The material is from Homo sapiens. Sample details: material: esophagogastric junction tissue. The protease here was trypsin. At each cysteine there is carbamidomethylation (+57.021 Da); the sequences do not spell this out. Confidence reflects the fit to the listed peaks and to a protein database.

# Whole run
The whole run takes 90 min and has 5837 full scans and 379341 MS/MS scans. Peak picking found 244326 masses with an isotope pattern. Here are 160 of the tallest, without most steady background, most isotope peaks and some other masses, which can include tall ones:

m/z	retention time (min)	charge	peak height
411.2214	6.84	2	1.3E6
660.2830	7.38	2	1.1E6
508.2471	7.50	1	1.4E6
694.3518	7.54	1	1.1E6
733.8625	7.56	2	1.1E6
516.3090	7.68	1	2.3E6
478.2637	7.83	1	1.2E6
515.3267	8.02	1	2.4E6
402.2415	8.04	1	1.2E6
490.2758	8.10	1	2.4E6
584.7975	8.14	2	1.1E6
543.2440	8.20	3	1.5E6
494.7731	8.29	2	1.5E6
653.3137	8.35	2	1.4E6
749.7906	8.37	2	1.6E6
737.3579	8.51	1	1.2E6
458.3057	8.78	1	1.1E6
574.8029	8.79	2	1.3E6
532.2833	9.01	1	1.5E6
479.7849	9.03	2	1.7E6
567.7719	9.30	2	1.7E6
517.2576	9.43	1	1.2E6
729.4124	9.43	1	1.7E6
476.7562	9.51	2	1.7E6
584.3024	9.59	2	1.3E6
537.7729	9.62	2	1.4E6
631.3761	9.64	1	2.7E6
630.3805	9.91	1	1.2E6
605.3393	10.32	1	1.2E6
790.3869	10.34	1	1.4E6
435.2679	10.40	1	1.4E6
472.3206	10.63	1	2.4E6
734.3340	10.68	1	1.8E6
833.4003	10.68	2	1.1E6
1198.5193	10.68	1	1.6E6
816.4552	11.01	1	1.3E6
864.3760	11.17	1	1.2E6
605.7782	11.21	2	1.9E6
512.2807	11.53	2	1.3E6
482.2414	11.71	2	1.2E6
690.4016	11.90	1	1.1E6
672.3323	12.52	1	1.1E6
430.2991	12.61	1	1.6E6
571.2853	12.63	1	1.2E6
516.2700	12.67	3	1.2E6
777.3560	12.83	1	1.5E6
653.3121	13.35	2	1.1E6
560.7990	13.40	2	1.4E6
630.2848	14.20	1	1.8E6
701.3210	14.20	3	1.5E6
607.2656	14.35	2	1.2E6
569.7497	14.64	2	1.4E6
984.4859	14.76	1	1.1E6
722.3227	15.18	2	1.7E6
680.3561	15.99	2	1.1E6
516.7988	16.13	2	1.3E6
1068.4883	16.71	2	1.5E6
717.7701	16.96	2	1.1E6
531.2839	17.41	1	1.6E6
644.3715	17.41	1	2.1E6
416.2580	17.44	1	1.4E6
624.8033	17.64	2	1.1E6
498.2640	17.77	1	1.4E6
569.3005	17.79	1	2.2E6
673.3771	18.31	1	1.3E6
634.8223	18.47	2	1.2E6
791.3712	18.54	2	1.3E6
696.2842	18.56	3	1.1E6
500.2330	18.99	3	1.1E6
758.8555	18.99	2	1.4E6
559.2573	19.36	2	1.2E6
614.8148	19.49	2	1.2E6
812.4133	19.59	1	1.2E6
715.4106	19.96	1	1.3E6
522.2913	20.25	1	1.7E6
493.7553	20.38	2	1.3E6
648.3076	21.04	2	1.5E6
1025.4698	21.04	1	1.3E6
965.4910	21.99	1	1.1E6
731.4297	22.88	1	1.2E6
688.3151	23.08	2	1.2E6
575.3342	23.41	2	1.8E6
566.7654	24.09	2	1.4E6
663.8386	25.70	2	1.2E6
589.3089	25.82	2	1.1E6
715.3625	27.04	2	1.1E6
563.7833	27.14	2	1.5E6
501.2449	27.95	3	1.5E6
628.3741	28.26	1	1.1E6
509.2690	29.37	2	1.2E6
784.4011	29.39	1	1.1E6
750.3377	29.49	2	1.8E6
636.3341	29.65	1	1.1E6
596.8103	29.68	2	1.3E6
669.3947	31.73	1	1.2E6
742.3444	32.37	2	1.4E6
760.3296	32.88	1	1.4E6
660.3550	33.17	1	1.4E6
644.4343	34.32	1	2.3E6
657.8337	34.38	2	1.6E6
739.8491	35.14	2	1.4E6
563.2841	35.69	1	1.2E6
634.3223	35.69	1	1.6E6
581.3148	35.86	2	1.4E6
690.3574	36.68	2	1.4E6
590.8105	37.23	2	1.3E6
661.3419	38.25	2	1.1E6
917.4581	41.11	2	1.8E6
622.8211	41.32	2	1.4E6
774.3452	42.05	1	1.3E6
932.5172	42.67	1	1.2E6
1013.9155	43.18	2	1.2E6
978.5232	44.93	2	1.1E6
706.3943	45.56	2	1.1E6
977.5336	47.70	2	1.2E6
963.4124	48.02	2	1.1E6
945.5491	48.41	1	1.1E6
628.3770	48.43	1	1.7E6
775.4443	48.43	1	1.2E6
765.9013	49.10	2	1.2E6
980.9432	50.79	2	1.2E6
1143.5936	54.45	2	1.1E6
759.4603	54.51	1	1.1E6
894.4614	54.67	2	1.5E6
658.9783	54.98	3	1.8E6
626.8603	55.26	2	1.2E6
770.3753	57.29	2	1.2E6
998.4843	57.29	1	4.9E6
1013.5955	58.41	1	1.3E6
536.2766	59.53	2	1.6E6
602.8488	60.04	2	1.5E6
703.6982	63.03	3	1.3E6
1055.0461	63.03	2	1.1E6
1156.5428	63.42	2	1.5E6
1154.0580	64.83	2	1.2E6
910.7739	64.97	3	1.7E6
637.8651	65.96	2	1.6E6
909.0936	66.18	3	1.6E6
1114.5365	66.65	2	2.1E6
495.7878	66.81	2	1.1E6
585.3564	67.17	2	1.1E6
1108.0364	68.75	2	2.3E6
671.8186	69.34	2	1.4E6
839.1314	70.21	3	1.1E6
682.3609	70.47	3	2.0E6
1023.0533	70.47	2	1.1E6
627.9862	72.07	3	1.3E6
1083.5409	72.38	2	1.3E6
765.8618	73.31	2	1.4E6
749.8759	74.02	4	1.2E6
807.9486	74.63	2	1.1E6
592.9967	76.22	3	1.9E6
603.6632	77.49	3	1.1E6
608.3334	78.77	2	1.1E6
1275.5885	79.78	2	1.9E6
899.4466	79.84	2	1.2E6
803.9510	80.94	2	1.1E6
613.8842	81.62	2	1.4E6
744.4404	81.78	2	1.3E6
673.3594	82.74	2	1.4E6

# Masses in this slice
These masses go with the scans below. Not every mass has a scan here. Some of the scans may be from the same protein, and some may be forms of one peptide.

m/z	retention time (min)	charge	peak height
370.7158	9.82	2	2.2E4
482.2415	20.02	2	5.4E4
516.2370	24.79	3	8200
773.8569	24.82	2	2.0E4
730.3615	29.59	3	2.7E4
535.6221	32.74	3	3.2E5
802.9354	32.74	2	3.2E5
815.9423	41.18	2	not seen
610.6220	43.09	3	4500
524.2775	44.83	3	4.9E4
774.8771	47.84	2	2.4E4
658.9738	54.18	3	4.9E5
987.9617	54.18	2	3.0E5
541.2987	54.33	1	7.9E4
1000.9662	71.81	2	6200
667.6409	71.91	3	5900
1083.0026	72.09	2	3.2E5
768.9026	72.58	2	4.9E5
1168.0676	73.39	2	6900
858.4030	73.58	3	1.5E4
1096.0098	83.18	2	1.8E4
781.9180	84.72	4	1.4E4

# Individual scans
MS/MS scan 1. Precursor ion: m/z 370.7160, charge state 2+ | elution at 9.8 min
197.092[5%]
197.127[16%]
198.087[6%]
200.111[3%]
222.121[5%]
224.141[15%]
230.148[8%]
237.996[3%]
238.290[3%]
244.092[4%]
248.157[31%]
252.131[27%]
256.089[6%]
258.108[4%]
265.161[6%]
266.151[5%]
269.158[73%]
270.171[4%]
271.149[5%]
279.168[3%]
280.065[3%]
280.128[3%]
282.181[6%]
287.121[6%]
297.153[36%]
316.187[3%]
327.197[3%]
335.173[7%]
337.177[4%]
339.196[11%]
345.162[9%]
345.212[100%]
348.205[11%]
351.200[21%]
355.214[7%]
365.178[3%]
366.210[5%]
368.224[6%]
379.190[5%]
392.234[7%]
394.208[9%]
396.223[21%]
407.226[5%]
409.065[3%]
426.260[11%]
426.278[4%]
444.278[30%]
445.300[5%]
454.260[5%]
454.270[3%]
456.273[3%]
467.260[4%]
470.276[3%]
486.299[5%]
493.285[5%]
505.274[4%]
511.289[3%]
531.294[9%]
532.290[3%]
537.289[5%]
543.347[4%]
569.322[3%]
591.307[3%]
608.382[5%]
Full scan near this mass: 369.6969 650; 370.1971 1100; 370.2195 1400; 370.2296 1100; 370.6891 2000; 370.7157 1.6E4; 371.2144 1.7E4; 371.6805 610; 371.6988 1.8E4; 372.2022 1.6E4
Leading candidate: NT[Dehydrated]VVPTK - 80% / another sequence or form - 20%
Peak assignments: 345.212 y(3), 269.158 a(3), 297.153 b(3), 248.157 y(2), 444.278 y(4), 396.223 b(4), 197.127 int(VP), 230.148 y(2)-H2O, 198.087 b(2), 282.181 int(T[Dehydrated]VV), 493.285 b(5), 379.190 b(4)-NH3, 608.382 y(6)-H2O, 426.278 y(4)-H2O, 543.347 y(5), 280.128 b(3)-NH3, 327.197 y(3)-H2O

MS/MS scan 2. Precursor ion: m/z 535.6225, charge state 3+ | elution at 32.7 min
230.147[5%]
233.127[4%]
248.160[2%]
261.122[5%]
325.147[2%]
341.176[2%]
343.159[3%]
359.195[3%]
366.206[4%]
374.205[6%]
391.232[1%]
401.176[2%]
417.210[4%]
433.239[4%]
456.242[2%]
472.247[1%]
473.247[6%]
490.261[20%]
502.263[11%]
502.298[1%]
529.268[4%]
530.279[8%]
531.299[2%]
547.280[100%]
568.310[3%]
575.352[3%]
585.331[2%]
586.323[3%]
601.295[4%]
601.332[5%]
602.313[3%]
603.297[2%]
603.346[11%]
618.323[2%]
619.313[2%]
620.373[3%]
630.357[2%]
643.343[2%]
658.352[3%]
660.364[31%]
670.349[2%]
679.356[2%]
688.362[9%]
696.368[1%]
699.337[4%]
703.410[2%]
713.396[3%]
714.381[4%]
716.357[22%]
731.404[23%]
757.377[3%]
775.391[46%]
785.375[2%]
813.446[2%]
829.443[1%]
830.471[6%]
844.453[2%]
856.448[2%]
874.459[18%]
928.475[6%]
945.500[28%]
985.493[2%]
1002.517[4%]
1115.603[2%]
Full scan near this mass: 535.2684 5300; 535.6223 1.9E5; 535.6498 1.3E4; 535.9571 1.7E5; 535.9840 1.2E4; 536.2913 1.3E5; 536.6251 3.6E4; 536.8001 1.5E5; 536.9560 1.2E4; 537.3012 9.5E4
Leading candidate: TKPYIQVDIGGGQTK - 99%
Peak assignments: 547.280 y(6), 775.391 y(8), 660.364 y(7), 945.500 b(8), 731.404 b(6), 716.357 int(PYIQVD), 490.261 b(4), 874.459 y(9), 502.263 int(PYIQ), 603.346 b(5), 688.362 y(13)++, 928.475 b(8)-NH3, 830.471 b(7), 374.205 int(PYI), 601.332 int(PYIQV), 261.122 int(PY), 230.147 b(2), 714.381 b(6)-NH3, 1002.517 y(10), 233.127 int(PY-CO), 529.268 y(6)-H2O, 433.239 y(4), 366.206 b(6)++, 757.377 y(8)-H2O, 575.352 a(5), 343.159 int(QVD), 586.323 b(5)-NH3, 713.396 b(6)-H2O, 359.195 y(3)-NH3, 985.493 y(10)-NH3, 456.242 int(IQVD), 248.160 y(2), 813.446 b(7)-NH3, 1115.603 b(10), 856.448 y(9)-H2O, 703.410 a(6), 585.331 b(5)-H2O, 670.349 b(13)-H2O++, 643.343 y(7)-NH3, 679.356 b(13)++, 502.298 int(KPYI)

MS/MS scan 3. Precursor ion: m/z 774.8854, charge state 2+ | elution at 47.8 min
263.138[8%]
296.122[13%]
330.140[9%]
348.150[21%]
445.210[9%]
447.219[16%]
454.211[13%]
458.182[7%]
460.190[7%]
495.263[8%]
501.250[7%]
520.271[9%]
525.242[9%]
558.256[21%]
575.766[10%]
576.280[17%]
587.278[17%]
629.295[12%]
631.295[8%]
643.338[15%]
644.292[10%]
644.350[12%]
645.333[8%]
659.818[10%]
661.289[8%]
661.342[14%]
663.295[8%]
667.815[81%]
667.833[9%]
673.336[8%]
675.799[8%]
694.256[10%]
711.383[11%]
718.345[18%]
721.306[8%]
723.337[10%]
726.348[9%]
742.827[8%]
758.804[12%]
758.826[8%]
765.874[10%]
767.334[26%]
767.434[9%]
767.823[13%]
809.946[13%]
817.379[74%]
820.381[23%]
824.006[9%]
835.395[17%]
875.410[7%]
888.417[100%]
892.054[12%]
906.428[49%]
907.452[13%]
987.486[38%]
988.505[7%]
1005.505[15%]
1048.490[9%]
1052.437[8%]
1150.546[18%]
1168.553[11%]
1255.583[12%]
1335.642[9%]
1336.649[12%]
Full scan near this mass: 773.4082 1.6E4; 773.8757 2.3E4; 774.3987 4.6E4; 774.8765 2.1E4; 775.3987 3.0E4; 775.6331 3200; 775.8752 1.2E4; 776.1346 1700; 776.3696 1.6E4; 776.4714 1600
Leading candidate: ITPSYVAFT[Dehydrated]PEGER - 85% / another sequence or form - 15%
Peak assignments: 888.417 y(8), 667.815 y(12)++, 817.379 y(7), 987.486 y(9), 718.345 y(13)++, 1150.546 y(10), 587.278 y(5), 447.219 int(PSYV), 643.338 b(6)-H2O, 765.874 parent-H2O++

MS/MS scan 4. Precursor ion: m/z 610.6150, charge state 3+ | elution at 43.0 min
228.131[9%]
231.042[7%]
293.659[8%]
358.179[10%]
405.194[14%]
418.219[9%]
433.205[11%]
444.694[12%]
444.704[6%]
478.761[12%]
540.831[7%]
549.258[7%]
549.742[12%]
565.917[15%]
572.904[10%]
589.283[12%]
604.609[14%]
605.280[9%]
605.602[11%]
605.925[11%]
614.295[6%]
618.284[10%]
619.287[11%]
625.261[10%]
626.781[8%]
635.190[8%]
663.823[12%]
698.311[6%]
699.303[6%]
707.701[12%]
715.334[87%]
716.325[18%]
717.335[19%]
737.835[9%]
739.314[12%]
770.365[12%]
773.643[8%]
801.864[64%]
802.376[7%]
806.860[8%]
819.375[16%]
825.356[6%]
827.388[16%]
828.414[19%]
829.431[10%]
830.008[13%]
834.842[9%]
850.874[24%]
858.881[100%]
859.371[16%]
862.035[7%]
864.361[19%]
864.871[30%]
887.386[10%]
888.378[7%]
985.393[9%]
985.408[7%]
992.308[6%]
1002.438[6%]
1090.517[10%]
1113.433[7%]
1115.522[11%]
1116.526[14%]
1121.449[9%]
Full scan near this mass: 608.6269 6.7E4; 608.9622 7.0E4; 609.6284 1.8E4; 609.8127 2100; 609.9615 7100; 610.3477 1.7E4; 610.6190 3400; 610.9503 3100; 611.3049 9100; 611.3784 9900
Leading candidate: INEM[Oxidation]VHFDLPGQEER - 99%
Peak assignments: 858.881 y(14)++, 715.334 y(6), 801.864 y(13)++, 828.414 y(7), 819.375 b(14)-H2O++, 604.609 parent-H2O+++, 1116.526 b(9) M+1, 549.742 b(9)-NH3++, 663.823 y(11)++, 1115.522 b(9), 433.205 y(3), 618.284 y(5), 1090.517 y(9), 358.179 y(6)++, 605.280 y(10)-H2O++, 228.131 b(2), 626.781 b(11)-NH3++, 549.258 b(9)-H2O++, 985.408 b(8)-NH3, 698.311 y(6)-NH3, 614.295 y(10)++, 1002.438 b(8)

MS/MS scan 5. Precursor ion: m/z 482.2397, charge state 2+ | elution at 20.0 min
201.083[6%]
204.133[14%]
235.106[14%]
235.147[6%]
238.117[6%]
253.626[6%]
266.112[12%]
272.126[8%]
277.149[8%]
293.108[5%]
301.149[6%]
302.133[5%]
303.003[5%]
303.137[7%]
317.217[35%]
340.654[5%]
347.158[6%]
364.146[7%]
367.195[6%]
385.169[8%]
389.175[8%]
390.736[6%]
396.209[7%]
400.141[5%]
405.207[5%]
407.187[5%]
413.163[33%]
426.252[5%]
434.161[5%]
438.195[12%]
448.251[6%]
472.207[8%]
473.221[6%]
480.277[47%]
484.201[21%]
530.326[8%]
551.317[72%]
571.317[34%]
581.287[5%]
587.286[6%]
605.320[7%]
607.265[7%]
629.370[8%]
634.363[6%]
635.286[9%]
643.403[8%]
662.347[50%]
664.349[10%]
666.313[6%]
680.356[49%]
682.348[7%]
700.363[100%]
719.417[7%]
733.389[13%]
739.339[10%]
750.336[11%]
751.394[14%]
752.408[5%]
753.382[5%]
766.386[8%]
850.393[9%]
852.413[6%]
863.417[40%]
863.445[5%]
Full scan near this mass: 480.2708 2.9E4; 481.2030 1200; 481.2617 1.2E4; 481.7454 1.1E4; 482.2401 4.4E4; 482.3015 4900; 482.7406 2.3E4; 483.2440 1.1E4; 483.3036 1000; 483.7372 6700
Leading candidate: ET[Dehydrated]AEAYLGK - 60% / E[Dehydrated]TAEAYLGK - 25%
Peak assignments (best match): 551.317 y(5), 662.347 y(6)-H2O, 680.356 y(6), 480.277 y(4), 317.217 y(3), 413.163 b(4), 484.201 b(5), 235.106 int(AY), 751.394 y(7), 204.133 y(2), 733.389 y(7)-H2O, 266.112 b(3)-H2O, 385.169 a(4), 364.146 int(EAY), 367.195 y(7)-H2O++

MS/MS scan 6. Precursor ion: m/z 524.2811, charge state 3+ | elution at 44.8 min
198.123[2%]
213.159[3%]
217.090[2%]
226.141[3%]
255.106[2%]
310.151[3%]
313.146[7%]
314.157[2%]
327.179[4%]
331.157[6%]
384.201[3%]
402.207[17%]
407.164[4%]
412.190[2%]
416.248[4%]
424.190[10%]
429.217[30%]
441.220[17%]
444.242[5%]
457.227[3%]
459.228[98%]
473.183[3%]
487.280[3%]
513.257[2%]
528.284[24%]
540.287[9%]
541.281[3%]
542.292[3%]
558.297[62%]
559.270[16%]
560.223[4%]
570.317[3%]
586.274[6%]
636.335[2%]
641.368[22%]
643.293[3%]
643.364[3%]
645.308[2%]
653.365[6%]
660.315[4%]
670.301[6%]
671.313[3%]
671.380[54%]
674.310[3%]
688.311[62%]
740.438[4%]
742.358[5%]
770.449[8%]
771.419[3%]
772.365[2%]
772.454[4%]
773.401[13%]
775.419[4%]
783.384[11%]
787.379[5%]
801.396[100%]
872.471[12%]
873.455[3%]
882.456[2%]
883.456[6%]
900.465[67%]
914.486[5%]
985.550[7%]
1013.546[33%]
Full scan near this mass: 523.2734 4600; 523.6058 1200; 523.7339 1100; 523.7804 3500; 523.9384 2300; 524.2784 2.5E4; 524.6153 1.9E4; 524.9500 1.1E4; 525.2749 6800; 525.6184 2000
Leading candidate: KSDIDEIVLVGGST[Dehydrated]R - 50% / KSDIDEIVLVGGS[Dehydrated]TR - 35%
Peak assignments (best match): 801.396 b(7), 459.228 y(5), 900.465 b(8), 688.311 b(6), 558.297 y(6), 671.380 y(7), 1013.546 b(9), 441.220 y(5)-H2O, 402.207 y(4), 559.270 b(5), 773.401 a(7), 872.471 a(8), 783.384 b(7)-H2O, 540.287 y(6)-H2O, 770.449 y(8), 985.550 a(9), 313.146 b(3)-H2O, 670.301 b(6)-H2O, 653.365 y(7)-H2O, 331.157 b(3), 444.242 b(4), 660.315 a(6), 327.179 y(3)-H2O, 416.248 a(4), 473.183 int(DIDE), 213.159 int(IV), 384.201 y(4)-H2O, 457.227 int(DEIV), 198.123 b(2)-H2O, 882.456 b(8)-H2O

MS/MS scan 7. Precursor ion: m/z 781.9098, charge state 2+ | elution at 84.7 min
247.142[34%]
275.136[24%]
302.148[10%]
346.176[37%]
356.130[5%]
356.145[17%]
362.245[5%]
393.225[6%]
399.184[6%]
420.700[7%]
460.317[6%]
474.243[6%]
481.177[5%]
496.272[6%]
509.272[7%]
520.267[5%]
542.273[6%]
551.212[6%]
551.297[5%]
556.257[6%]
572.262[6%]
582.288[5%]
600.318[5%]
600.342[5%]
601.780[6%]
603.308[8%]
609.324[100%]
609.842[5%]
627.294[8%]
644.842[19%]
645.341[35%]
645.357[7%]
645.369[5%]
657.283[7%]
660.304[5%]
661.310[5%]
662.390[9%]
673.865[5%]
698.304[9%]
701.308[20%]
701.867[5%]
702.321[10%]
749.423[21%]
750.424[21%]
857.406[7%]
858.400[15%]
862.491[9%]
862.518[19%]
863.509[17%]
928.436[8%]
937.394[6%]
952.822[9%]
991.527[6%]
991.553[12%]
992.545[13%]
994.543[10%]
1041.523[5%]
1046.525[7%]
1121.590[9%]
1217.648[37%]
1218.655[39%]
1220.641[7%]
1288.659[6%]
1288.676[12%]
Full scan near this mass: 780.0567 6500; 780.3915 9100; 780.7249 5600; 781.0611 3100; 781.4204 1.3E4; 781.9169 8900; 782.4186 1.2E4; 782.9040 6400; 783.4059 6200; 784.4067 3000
Leading candidate: [Delta:H(2)C(2)]-TFAPEEISAMVLTK - 85% / another sequence or form - 15%
Peak assignments: 609.324 y(11)++, 1218.655 y(11) M+1, 1217.648 y(11), 346.176 b(3), 247.142 a(2), 275.136 b(2), 749.423 y(7), 701.308 b(6), 644.842 y(12)++, 862.518 y(8), 356.145 int(PEE), 991.553 y(9), 1288.676 y(12), 662.390 y(6), 627.294 int(PEEISA), 572.262 b(5), 460.317 y(4), 496.272 y(9)++, 556.257 int(PEEIS), 645.369 y(6)-NH3, 600.318 y(11)-H2O++

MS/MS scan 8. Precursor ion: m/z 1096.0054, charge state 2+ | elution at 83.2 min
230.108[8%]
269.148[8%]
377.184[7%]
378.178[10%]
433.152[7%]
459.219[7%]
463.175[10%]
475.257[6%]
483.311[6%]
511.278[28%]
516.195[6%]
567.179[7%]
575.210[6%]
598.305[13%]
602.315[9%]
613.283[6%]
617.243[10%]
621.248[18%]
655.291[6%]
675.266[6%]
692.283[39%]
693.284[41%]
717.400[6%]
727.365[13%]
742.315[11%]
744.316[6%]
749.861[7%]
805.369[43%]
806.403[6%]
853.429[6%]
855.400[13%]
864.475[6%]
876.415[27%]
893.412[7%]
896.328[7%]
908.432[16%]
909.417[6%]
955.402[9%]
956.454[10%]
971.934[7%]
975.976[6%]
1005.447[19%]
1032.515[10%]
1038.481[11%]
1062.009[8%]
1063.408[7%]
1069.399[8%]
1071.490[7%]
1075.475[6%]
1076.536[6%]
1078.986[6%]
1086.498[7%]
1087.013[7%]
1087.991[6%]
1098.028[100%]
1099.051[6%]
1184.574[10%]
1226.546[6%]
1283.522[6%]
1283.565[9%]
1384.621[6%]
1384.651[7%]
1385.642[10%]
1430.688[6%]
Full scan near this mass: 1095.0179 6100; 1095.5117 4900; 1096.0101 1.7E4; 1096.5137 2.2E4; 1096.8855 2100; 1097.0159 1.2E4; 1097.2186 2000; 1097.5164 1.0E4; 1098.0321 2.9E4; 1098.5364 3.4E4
Leading candidate: [Delta:H(2)C(2)]-IEIESFYEGEDFSETLTR - 40% / another sequence or form - 60%
Peak assignments: 908.432 b(7), 598.305 b(5), 727.365 b(6)-H2O, 1283.565 y(11), 602.315 y(5)-NH3, 269.148 b(2), 853.429 y(7)

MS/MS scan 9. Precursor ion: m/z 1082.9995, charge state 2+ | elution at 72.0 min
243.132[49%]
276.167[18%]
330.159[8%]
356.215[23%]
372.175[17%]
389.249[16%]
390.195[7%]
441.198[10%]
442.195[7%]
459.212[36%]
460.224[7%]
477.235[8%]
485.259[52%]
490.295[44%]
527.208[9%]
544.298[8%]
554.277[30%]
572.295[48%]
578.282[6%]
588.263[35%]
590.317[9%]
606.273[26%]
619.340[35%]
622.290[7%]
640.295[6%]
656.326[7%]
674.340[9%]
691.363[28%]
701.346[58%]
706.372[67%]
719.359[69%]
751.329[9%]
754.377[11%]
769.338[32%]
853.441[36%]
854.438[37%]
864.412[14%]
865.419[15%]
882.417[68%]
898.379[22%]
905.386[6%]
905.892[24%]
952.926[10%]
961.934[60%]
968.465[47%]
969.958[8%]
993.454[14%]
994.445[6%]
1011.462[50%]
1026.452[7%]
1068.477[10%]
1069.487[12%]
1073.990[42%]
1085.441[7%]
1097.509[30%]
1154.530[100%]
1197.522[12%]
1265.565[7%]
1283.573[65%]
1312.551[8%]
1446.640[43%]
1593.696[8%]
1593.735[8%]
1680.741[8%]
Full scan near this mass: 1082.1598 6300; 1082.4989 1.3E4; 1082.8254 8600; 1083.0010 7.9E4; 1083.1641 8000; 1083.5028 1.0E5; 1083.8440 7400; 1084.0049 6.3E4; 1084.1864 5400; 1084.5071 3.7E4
Leading candidate: IEIESFYEGEDFSETLTR - 99%
Peak assignments: 1154.530 y(10), 719.359 b(6), 882.417 b(7), 706.372 y(6), 1283.573 y(11), 961.934 y(16)++, 701.346 b(6)-H2O, 485.259 b(4), 1011.462 b(8), 243.132 b(2), 572.295 b(5), 968.465 y(8), 490.295 y(4), 1446.640 y(12), 1073.990 parent-H2O++, 854.438 y(7) M+1, 853.441 y(7), 619.340 y(5), 1097.509 y(9), 554.277 b(5)-H2O, 691.363 a(6), 356.215 b(3), 276.167 y(2), 372.175 int(EIE), 389.249 y(3), 865.419 b(7)-H2O M+1, 993.454 b(8)-H2O, 864.412 b(7)-H2O, 1197.522 b(10), 1069.487 b(9) M+1, 952.926 y(16)-H2O++, 1068.477 b(9), 1312.551 b(11), 1680.741 y(14), 1593.696 y(13), 477.235 int(IESF), 544.298 a(5), 1026.452 y(17)++, 1265.565 y(11)-H2O, 905.386 y(15)++

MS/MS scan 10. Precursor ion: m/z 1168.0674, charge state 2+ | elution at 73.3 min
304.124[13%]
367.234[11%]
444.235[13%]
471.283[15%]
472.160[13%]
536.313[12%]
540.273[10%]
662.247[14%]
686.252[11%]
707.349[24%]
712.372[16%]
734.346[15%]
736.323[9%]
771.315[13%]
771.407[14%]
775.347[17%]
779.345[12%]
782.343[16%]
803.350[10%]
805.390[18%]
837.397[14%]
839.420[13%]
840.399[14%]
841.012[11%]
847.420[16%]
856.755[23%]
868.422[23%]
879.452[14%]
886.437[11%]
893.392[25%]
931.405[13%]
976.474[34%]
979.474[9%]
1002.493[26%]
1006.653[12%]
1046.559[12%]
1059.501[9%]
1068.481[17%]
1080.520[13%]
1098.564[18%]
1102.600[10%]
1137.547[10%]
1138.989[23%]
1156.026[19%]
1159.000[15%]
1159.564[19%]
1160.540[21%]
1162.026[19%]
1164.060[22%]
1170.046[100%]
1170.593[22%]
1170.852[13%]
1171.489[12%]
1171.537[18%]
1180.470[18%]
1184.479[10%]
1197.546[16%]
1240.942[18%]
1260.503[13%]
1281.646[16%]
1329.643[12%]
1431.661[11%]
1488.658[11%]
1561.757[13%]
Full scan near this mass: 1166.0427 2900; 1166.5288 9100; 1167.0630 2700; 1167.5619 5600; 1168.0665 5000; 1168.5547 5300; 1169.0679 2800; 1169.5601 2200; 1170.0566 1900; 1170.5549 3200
Leading candidate: no confident match

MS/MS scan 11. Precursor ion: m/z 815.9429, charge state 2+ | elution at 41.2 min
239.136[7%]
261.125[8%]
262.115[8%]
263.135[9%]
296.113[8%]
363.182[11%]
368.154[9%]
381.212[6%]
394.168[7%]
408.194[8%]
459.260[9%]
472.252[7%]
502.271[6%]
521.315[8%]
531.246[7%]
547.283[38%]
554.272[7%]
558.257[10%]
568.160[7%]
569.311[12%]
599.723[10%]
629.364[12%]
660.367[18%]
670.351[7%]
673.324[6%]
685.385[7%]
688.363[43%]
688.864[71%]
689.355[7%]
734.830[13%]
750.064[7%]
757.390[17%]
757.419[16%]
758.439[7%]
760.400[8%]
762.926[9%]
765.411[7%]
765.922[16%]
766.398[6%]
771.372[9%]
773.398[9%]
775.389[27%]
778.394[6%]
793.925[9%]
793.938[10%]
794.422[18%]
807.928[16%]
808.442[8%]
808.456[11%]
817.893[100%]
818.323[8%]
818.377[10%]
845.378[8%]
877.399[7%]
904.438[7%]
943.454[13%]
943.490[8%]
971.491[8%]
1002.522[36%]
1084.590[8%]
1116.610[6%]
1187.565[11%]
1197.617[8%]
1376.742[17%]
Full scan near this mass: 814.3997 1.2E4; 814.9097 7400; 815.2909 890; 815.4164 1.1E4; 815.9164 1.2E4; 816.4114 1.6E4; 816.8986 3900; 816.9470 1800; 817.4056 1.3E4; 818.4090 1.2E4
Leading candidate: unidentified

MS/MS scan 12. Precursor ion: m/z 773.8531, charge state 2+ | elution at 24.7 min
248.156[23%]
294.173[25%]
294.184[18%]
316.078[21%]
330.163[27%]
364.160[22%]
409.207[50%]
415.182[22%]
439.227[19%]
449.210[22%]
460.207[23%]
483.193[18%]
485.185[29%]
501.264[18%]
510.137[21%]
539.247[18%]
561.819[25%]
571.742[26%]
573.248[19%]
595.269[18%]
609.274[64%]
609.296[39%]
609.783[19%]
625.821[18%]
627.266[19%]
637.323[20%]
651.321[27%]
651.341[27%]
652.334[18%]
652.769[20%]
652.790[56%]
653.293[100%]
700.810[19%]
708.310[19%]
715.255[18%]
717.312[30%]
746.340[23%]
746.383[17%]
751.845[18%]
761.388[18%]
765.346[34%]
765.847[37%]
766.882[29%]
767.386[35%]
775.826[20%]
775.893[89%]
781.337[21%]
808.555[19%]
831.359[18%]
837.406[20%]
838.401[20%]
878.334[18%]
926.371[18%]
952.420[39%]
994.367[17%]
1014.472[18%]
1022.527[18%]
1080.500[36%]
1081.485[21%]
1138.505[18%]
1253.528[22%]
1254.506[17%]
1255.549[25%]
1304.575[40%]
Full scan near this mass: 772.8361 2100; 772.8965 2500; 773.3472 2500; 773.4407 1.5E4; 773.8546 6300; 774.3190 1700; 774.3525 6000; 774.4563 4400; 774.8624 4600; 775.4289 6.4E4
Leading candidate: LESHQDADIEDFK - 99%
Peak assignments: 609.274 y(10)++, 652.790 y(11)++, 409.207 y(3), 1304.575 y(11), 952.420 y(8), 765.847 parent-NH3++ M+1, 1080.500 y(9), 765.346 parent-NH3++, 717.312 y(12)++, 330.163 b(3), 651.341 y(5), 1253.528 b(11), 415.182 int(DADI), 449.210 b(4)-H2O, 781.337 b(7), 837.406 y(7), 700.810 b(12)++, 708.310 y(12)-H2O++, 627.266 b(11)++, 1138.505 b(10), 294.184 y(2)

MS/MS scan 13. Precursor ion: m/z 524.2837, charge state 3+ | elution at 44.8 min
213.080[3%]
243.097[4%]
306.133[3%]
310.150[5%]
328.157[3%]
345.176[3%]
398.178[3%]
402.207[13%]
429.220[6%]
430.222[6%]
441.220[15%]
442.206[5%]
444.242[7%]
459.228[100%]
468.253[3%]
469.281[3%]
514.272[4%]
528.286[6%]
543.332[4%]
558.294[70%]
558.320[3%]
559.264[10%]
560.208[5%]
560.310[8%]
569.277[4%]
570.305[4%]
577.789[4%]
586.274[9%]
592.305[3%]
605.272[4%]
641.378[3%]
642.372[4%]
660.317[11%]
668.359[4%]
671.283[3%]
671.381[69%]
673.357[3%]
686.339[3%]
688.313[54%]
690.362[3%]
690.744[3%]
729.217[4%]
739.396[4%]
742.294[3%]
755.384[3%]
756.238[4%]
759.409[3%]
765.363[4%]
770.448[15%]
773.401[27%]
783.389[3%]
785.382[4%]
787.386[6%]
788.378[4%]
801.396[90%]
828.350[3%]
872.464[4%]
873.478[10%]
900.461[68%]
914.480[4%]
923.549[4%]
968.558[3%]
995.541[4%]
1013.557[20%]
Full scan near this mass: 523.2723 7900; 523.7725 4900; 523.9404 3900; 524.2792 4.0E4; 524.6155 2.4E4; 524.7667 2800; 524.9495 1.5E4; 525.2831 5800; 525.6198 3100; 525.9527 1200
Leading candidate: KSDIDEIVLVGGST[Dehydrated]R - 55% / KSDIDEIVLVGGS[Dehydrated]TR - 35%
Peak assignments (best match): 459.228 y(5), 801.396 b(7), 558.294 y(6), 671.381 y(7), 900.461 b(8), 688.313 b(6), 773.401 a(7), 1013.557 b(9), 770.448 y(8), 441.220 y(5)-H2O, 402.207 y(4), 660.317 a(6), 559.264 b(5), 444.242 b(4), 442.206 y(5)-NH3, 995.541 b(9)-H2O, 872.464 a(8), 783.389 b(7)-H2O, 328.157 y(3)-NH3, 671.283 b(6)-NH3, 690.362 b(14)-NH3++

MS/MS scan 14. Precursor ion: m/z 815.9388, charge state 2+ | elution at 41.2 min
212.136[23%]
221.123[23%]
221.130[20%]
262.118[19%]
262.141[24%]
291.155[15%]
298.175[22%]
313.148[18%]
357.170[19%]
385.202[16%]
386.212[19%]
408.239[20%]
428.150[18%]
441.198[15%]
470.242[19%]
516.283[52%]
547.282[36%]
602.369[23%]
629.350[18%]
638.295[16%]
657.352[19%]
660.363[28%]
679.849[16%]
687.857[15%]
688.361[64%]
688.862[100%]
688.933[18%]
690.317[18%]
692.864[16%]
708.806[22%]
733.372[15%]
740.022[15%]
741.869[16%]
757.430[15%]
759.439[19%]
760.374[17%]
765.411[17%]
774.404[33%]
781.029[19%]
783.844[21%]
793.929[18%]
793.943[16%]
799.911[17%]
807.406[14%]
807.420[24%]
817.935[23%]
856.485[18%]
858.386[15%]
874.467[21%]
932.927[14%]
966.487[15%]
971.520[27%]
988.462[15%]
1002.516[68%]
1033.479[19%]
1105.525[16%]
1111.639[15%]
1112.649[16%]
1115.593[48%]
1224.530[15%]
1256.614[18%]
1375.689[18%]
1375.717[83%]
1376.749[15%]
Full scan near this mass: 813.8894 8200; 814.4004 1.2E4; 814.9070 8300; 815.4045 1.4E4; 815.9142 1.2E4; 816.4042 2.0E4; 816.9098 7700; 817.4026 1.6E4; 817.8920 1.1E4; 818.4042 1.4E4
Relative to scan 2, the neutral mass is about 26.02 Da heavier. The peaks in common include that scan's y(6), y(7), y(9), y(10) and y(13)++. Shifted by that mass: that scan's b(4) to 516.283, b(6) to 757.430, b(7) to 856.485, b(8) to 971.520.
Leading candidate: [Delta:H(2)C(2)]-TKPYIQVDIGGGQTK - 75% / another sequence or form - 25%
Peak assignments: 688.862 y(13)++ M+1, 1375.717 y(13), 1002.516 y(10), 688.361 y(13)++, 516.283 b(4), 1115.593 y(11), 547.282 y(6), 660.363 y(7), 971.520 b(8), 807.420 parent-NH3++, 874.467 y(9), 856.485 b(7), 679.849 y(13)-NH3++, 757.430 b(6)

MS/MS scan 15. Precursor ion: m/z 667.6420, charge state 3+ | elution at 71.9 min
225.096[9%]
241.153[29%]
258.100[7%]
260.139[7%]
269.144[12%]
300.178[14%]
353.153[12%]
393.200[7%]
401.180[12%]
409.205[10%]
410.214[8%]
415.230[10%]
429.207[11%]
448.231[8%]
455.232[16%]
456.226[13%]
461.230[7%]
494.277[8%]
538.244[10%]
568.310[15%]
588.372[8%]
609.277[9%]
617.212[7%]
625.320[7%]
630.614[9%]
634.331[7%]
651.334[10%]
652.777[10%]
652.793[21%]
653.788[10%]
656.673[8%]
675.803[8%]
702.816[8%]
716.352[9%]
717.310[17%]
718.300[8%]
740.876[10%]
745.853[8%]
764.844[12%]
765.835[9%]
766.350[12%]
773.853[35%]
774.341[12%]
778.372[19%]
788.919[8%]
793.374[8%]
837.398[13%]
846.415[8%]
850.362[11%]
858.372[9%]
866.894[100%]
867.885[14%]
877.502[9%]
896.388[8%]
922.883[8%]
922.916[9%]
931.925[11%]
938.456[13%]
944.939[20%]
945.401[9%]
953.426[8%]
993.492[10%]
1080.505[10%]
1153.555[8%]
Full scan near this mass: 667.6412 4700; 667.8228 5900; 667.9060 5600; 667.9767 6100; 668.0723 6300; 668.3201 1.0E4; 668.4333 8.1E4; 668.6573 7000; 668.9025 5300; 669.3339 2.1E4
Relative to scan 12, this peptide measures about 454.21 Da heavier. Shared peaks include that scan's y(3), y(5), y(7), y(9), y(10)++, y(11)++ and y(12)++.
Leading candidate: [Delta:H(2)C(2)]-IEWLESHQDADIEDFK - 80% / another sequence or form - 20%
Peak assignments: 866.894 y(14)++, 773.853 y(13)++, 241.153 a(2), 652.793 y(11)++, 717.310 y(12)++, 455.232 b(3), 568.310 b(4), 837.398 y(7), 764.844 y(13)-H2O++, 766.350 y(6), 651.334 y(5), 409.205 y(3), 538.244 y(4), 1080.505 y(9), 922.916 y(15)-NH3++, 858.372 y(14)-NH3++, 225.096 int(SH), 609.277 y(10)++, 675.803 b(11)++, 461.230 b(7)++

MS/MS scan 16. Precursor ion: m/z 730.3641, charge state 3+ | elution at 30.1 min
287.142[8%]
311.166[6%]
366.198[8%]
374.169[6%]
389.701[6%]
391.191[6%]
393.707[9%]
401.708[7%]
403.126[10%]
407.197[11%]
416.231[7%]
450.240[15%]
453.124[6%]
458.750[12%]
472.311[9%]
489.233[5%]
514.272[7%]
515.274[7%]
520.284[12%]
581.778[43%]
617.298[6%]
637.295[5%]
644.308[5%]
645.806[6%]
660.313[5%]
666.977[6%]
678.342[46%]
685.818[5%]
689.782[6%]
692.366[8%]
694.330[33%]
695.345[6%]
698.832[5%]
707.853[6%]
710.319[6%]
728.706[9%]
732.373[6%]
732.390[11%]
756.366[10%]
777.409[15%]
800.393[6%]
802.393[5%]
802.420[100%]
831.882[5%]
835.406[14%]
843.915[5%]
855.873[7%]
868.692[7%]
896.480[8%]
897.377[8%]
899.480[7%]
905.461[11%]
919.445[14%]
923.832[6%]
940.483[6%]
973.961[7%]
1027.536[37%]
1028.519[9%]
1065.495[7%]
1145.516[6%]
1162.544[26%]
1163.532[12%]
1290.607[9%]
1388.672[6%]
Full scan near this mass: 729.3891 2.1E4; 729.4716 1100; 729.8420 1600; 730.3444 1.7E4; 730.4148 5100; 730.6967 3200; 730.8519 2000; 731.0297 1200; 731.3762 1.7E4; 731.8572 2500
Leading candidate: TLHPAPNAPQPCQVSSLSER - 99%
Peak assignments: 802.420 b(8), 678.342 y(6), 581.778 y(10)++, 1027.536 b(10), 694.330 y(12)++, 1162.544 y(10), 777.409 y(7), 450.240 b(9)++, 835.406 y(15)++, 919.445 y(17)++, 520.284 b(5), 905.461 y(8), 756.366 b(14)++, 1290.607 y(11), 366.198 b(7)++, 401.708 b(8)++, 1065.495 y(9), 899.480 b(9), 514.272 b(10)++, 645.806 y(11)++, 374.169 y(3)-NH3, 391.191 y(3), 1145.516 y(10)-NH3, 685.818 y(12)-NH3++, 637.295 y(11)-NH3++

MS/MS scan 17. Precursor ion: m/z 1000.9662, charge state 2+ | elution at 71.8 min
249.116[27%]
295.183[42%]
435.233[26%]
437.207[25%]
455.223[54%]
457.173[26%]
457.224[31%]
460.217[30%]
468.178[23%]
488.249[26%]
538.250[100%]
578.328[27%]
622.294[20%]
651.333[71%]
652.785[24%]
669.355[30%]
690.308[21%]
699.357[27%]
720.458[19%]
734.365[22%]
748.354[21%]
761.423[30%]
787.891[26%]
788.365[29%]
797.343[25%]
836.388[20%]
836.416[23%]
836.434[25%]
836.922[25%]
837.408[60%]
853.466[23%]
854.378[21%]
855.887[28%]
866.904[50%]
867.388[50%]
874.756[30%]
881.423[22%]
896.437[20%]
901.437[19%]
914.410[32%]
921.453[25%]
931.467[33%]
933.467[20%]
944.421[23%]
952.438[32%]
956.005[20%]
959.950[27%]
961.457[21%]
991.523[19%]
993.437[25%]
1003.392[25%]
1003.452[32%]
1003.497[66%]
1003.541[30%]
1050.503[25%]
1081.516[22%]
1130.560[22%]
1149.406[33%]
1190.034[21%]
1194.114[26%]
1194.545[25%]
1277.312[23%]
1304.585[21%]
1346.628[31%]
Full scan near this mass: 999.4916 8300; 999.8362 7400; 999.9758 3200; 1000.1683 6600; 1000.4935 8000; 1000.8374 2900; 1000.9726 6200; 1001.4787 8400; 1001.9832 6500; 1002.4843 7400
Against scan 12, this peptide measures about 454.23 Da heavier. The peaks in common include that scan's y(5), y(7), y(8), y(11) and y(11)++. Shifted by that mass, divided by the ion's charge: scan 12's b(11)++ to 854.378 (b(14)++ here).
Leading candidate: [Delta:H(2)C(2)]-IEWLESHQDADIEDFK - 80% / another sequence or form - 20%
Peak assignments: 538.250 y(4), 651.333 y(5), 837.408 y(7), 455.223 b(3), 866.904 y(14)++, 952.438 y(8), 788.365 b(13)-NH3++, 921.453 b(7), 652.785 y(11)++, 748.354 y(6)-H2O, 854.378 b(14)++, 1304.585 y(11)

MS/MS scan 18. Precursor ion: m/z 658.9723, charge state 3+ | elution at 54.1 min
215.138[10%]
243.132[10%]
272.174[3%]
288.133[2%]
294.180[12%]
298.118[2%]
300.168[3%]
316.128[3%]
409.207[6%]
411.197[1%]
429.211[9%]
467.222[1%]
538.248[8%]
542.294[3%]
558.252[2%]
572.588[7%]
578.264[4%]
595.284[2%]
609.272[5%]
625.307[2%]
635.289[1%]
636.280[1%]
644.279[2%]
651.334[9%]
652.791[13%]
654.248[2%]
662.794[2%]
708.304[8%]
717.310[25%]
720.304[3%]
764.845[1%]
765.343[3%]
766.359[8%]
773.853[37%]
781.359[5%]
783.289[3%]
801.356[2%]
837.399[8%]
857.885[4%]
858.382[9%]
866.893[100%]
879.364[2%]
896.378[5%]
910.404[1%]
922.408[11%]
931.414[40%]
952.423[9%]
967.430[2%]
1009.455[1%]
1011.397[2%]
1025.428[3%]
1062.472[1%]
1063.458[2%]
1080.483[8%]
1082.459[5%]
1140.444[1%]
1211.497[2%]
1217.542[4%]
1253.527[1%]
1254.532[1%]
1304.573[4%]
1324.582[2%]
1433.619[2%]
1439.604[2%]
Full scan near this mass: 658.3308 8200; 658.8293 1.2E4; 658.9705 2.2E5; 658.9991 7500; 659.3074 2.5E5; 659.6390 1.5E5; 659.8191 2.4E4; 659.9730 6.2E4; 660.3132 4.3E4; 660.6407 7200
Relative to scan 12, this peptide measures about 428.20 Da heavier. The peaks in common include scan 12's y(5), y(7), y(8), y(9), y(10)++, y(11), y(11)++ and y(12)++.
Leading candidate: IEWLESHQDADIEDFK - 99%
Peak assignments: 866.893 y(14)++, 931.414 y(15)++, 773.853 y(13)++, 717.310 y(12)++, 652.791 y(11)++, 294.180 y(2), 922.408 y(15)-H2O++, 243.132 b(2), 215.138 a(2), 858.382 y(14)-NH3++, 952.423 y(8), 651.334 y(5), 429.211 b(3), 708.304 y(12)-H2O++, 1080.483 y(9), 837.399 y(7), 766.359 y(6), 538.248 y(4), 409.207 y(3), 609.272 y(10)++, 1304.573 y(11), 578.264 y(14)+++, 1217.542 y(10), 857.885 y(14)-H2O++, 272.174 int(WL-CO), 542.294 b(4), 300.168 int(WL), 765.343 y(13)-NH3++, 316.128 int(EW), 1063.458 y(9)-NH3, 1324.582 b(11), 1433.619 y(12), 298.118 int(EW-H2O), 662.794 b(11)++, 558.252 int(EWLE), 288.133 int(EW-CO), 644.279 y(11)-NH3++, 764.845 y(13)-H2O++, 1062.472 y(9)-H2O, 467.222 int(LESH), 411.197 b(3)-H2O

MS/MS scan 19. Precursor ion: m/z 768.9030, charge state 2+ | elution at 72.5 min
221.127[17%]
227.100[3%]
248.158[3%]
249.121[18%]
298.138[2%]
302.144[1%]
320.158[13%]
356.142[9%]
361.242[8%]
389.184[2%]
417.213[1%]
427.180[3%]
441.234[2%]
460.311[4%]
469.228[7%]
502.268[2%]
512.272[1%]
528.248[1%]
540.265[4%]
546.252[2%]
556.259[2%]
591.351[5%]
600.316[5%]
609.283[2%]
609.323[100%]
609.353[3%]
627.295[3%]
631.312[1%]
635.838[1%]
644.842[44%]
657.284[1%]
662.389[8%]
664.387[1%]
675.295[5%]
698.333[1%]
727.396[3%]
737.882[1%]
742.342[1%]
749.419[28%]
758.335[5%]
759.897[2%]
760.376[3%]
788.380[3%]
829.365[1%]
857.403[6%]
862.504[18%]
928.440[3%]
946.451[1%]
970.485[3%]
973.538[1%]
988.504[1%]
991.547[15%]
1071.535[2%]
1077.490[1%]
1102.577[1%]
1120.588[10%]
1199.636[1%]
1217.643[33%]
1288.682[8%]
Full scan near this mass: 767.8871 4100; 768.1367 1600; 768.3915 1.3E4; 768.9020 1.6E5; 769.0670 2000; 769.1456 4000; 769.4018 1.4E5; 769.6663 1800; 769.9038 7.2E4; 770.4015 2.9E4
Against scan 7, this peptide measures about 26.01 Da lighter. The peaks in common include scan 7's y(6), y(7), y(8), y(9), y(11), y(11)++, y(12) and y(12)++. Moved by the same mass: that scan's b(2) to 249.121, b(3) to 320.158, b(5) to 546.252, b(6) to 675.295.
Leading candidate: TFAPEEISAMVLTK - 99%
Peak assignments: 609.323 y(11)++, 644.842 y(12)++, 1217.643 y(11), 749.419 y(7), 862.504 y(8), 249.121 b(2), 221.127 a(2), 991.547 y(9), 320.158 b(3), 1120.588 y(10), 356.142 int(PEE), 1288.682 y(12), 361.242 y(3), 662.389 y(6), 469.228 int(PEEI), 857.403 b(8)-H2O, 591.351 y(5), 600.316 y(11)-H2O++, 675.295 b(6), 460.311 y(4), 427.180 int(APEE), 248.158 y(2), 627.295 int(PEEISA), 227.100 int(PE), 928.440 b(9)-H2O, 788.380 b(7), 556.259 int(PEEIS), 298.138 int(APE), 546.252 b(5), 759.897 parent-H2O++, 389.184 int(SAMV), 635.838 y(12)-H2O++, 1199.636 y(11)-H2O, 973.538 y(9)-H2O, 417.213 b(4), 657.284 b(6)-H2O, 1102.577 y(10)-H2O, 1077.490 b(10), 946.451 b(9), 302.144 b(3)-H2O, 528.248 b(5)-H2O

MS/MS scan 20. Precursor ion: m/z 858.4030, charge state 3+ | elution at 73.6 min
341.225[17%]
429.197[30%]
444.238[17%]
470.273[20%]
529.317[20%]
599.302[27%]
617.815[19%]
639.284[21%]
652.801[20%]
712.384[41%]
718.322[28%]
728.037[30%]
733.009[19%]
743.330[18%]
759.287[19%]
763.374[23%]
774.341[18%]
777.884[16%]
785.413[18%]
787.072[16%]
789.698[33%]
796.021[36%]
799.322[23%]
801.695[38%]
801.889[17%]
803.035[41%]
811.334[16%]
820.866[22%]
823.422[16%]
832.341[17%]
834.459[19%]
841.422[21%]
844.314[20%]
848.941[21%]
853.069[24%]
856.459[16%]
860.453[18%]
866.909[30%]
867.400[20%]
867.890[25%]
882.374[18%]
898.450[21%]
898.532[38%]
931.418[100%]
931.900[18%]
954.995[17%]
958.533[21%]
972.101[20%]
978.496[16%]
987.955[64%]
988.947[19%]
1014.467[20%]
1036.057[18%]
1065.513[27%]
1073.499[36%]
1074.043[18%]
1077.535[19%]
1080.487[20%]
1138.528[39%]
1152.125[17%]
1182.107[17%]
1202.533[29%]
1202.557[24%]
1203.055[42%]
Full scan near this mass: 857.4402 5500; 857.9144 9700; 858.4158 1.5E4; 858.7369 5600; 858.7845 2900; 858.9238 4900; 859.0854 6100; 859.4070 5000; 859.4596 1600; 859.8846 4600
Leading candidate: AVEEK[Acetyl]IEWLESHQDADIEDFK - 40% / another sequence or form - 60%
Peak assignments: 931.418 y(15)++, 987.955 y(16)++, 712.384 b(6), 866.909 y(14)++, 429.197 b(4), 599.302 b(5), 841.422 b(7), 652.801 y(11)++, 1080.487 y(9), 823.422 b(7)-H2O

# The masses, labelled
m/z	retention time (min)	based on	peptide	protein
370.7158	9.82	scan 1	NT[Dehydrated]VVPTK (uncertain)	HSPA5, if the peptide is right
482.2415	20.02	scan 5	ET[Dehydrated]AEAYLGK (site uncertain)	HSPA5
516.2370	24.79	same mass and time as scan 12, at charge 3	LESHQDADIEDFK	HSPA5
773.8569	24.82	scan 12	LESHQDADIEDFK	HSPA5
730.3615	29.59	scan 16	TLHPAPNAPQPCQVSSLSER	PLCD3
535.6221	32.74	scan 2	TKPYIQVDIGGGQTK	HSPA5
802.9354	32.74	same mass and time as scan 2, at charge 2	TKPYIQVDIGGGQTK	HSPA5
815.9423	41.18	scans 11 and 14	[Delta:H(2)C(2)]-TKPYIQVDIGGGQTK (uncertain)	HSPA5, if the peptide is right
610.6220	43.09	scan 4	INEM[Oxidation]VHFDLPGQEER	ATAD3A
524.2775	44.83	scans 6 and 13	KSDIDEIVLVGGST[Dehydrated]R (site uncertain)	HSPA5
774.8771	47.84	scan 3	ITPSYVAFT[Dehydrated]PEGER	HSPA5
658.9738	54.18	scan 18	IEWLESHQDADIEDFK	HSPA5
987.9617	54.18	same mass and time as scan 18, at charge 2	IEWLESHQDADIEDFK	HSPA5
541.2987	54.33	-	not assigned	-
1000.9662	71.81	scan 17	[Delta:H(2)C(2)]-IEWLESHQDADIEDFK (uncertain)	HSPA5, if the peptide is right
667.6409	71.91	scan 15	[Delta:H(2)C(2)]-IEWLESHQDADIEDFK (uncertain)	HSPA5, if the peptide is right
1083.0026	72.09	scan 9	IEIESFYEGEDFSETLTR	HSPA5
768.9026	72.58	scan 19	TFAPEEISAMVLTK	HSPA5
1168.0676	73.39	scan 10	not assigned	-
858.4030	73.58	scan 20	AVEEK[Acetyl]IEWLESHQDADIEDFK (only a guess)	HSPA5, if the peptide is right
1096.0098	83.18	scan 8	[Delta:H(2)C(2)]-IEIESFYEGEDFSETLTR (only a guess)	HSPA5, if the peptide is right
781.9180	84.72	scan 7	[Delta:H(2)C(2)]-TFAPEEISAMVLTK	HSPA5

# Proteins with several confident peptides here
- Scans 2, 3, 5, 6, 7, 9, 12, 13, 18 and 19: 8 peptides of Endoplasmic reticulum chaperone BiP (HSPA5, P11021). These scans cover residues 61-74, 124-152, 155-163, 307-324, 353-367 and 602-617 of its 654 residues. Scans 1, 8, 14, 15, 17 and 20 may belong here too.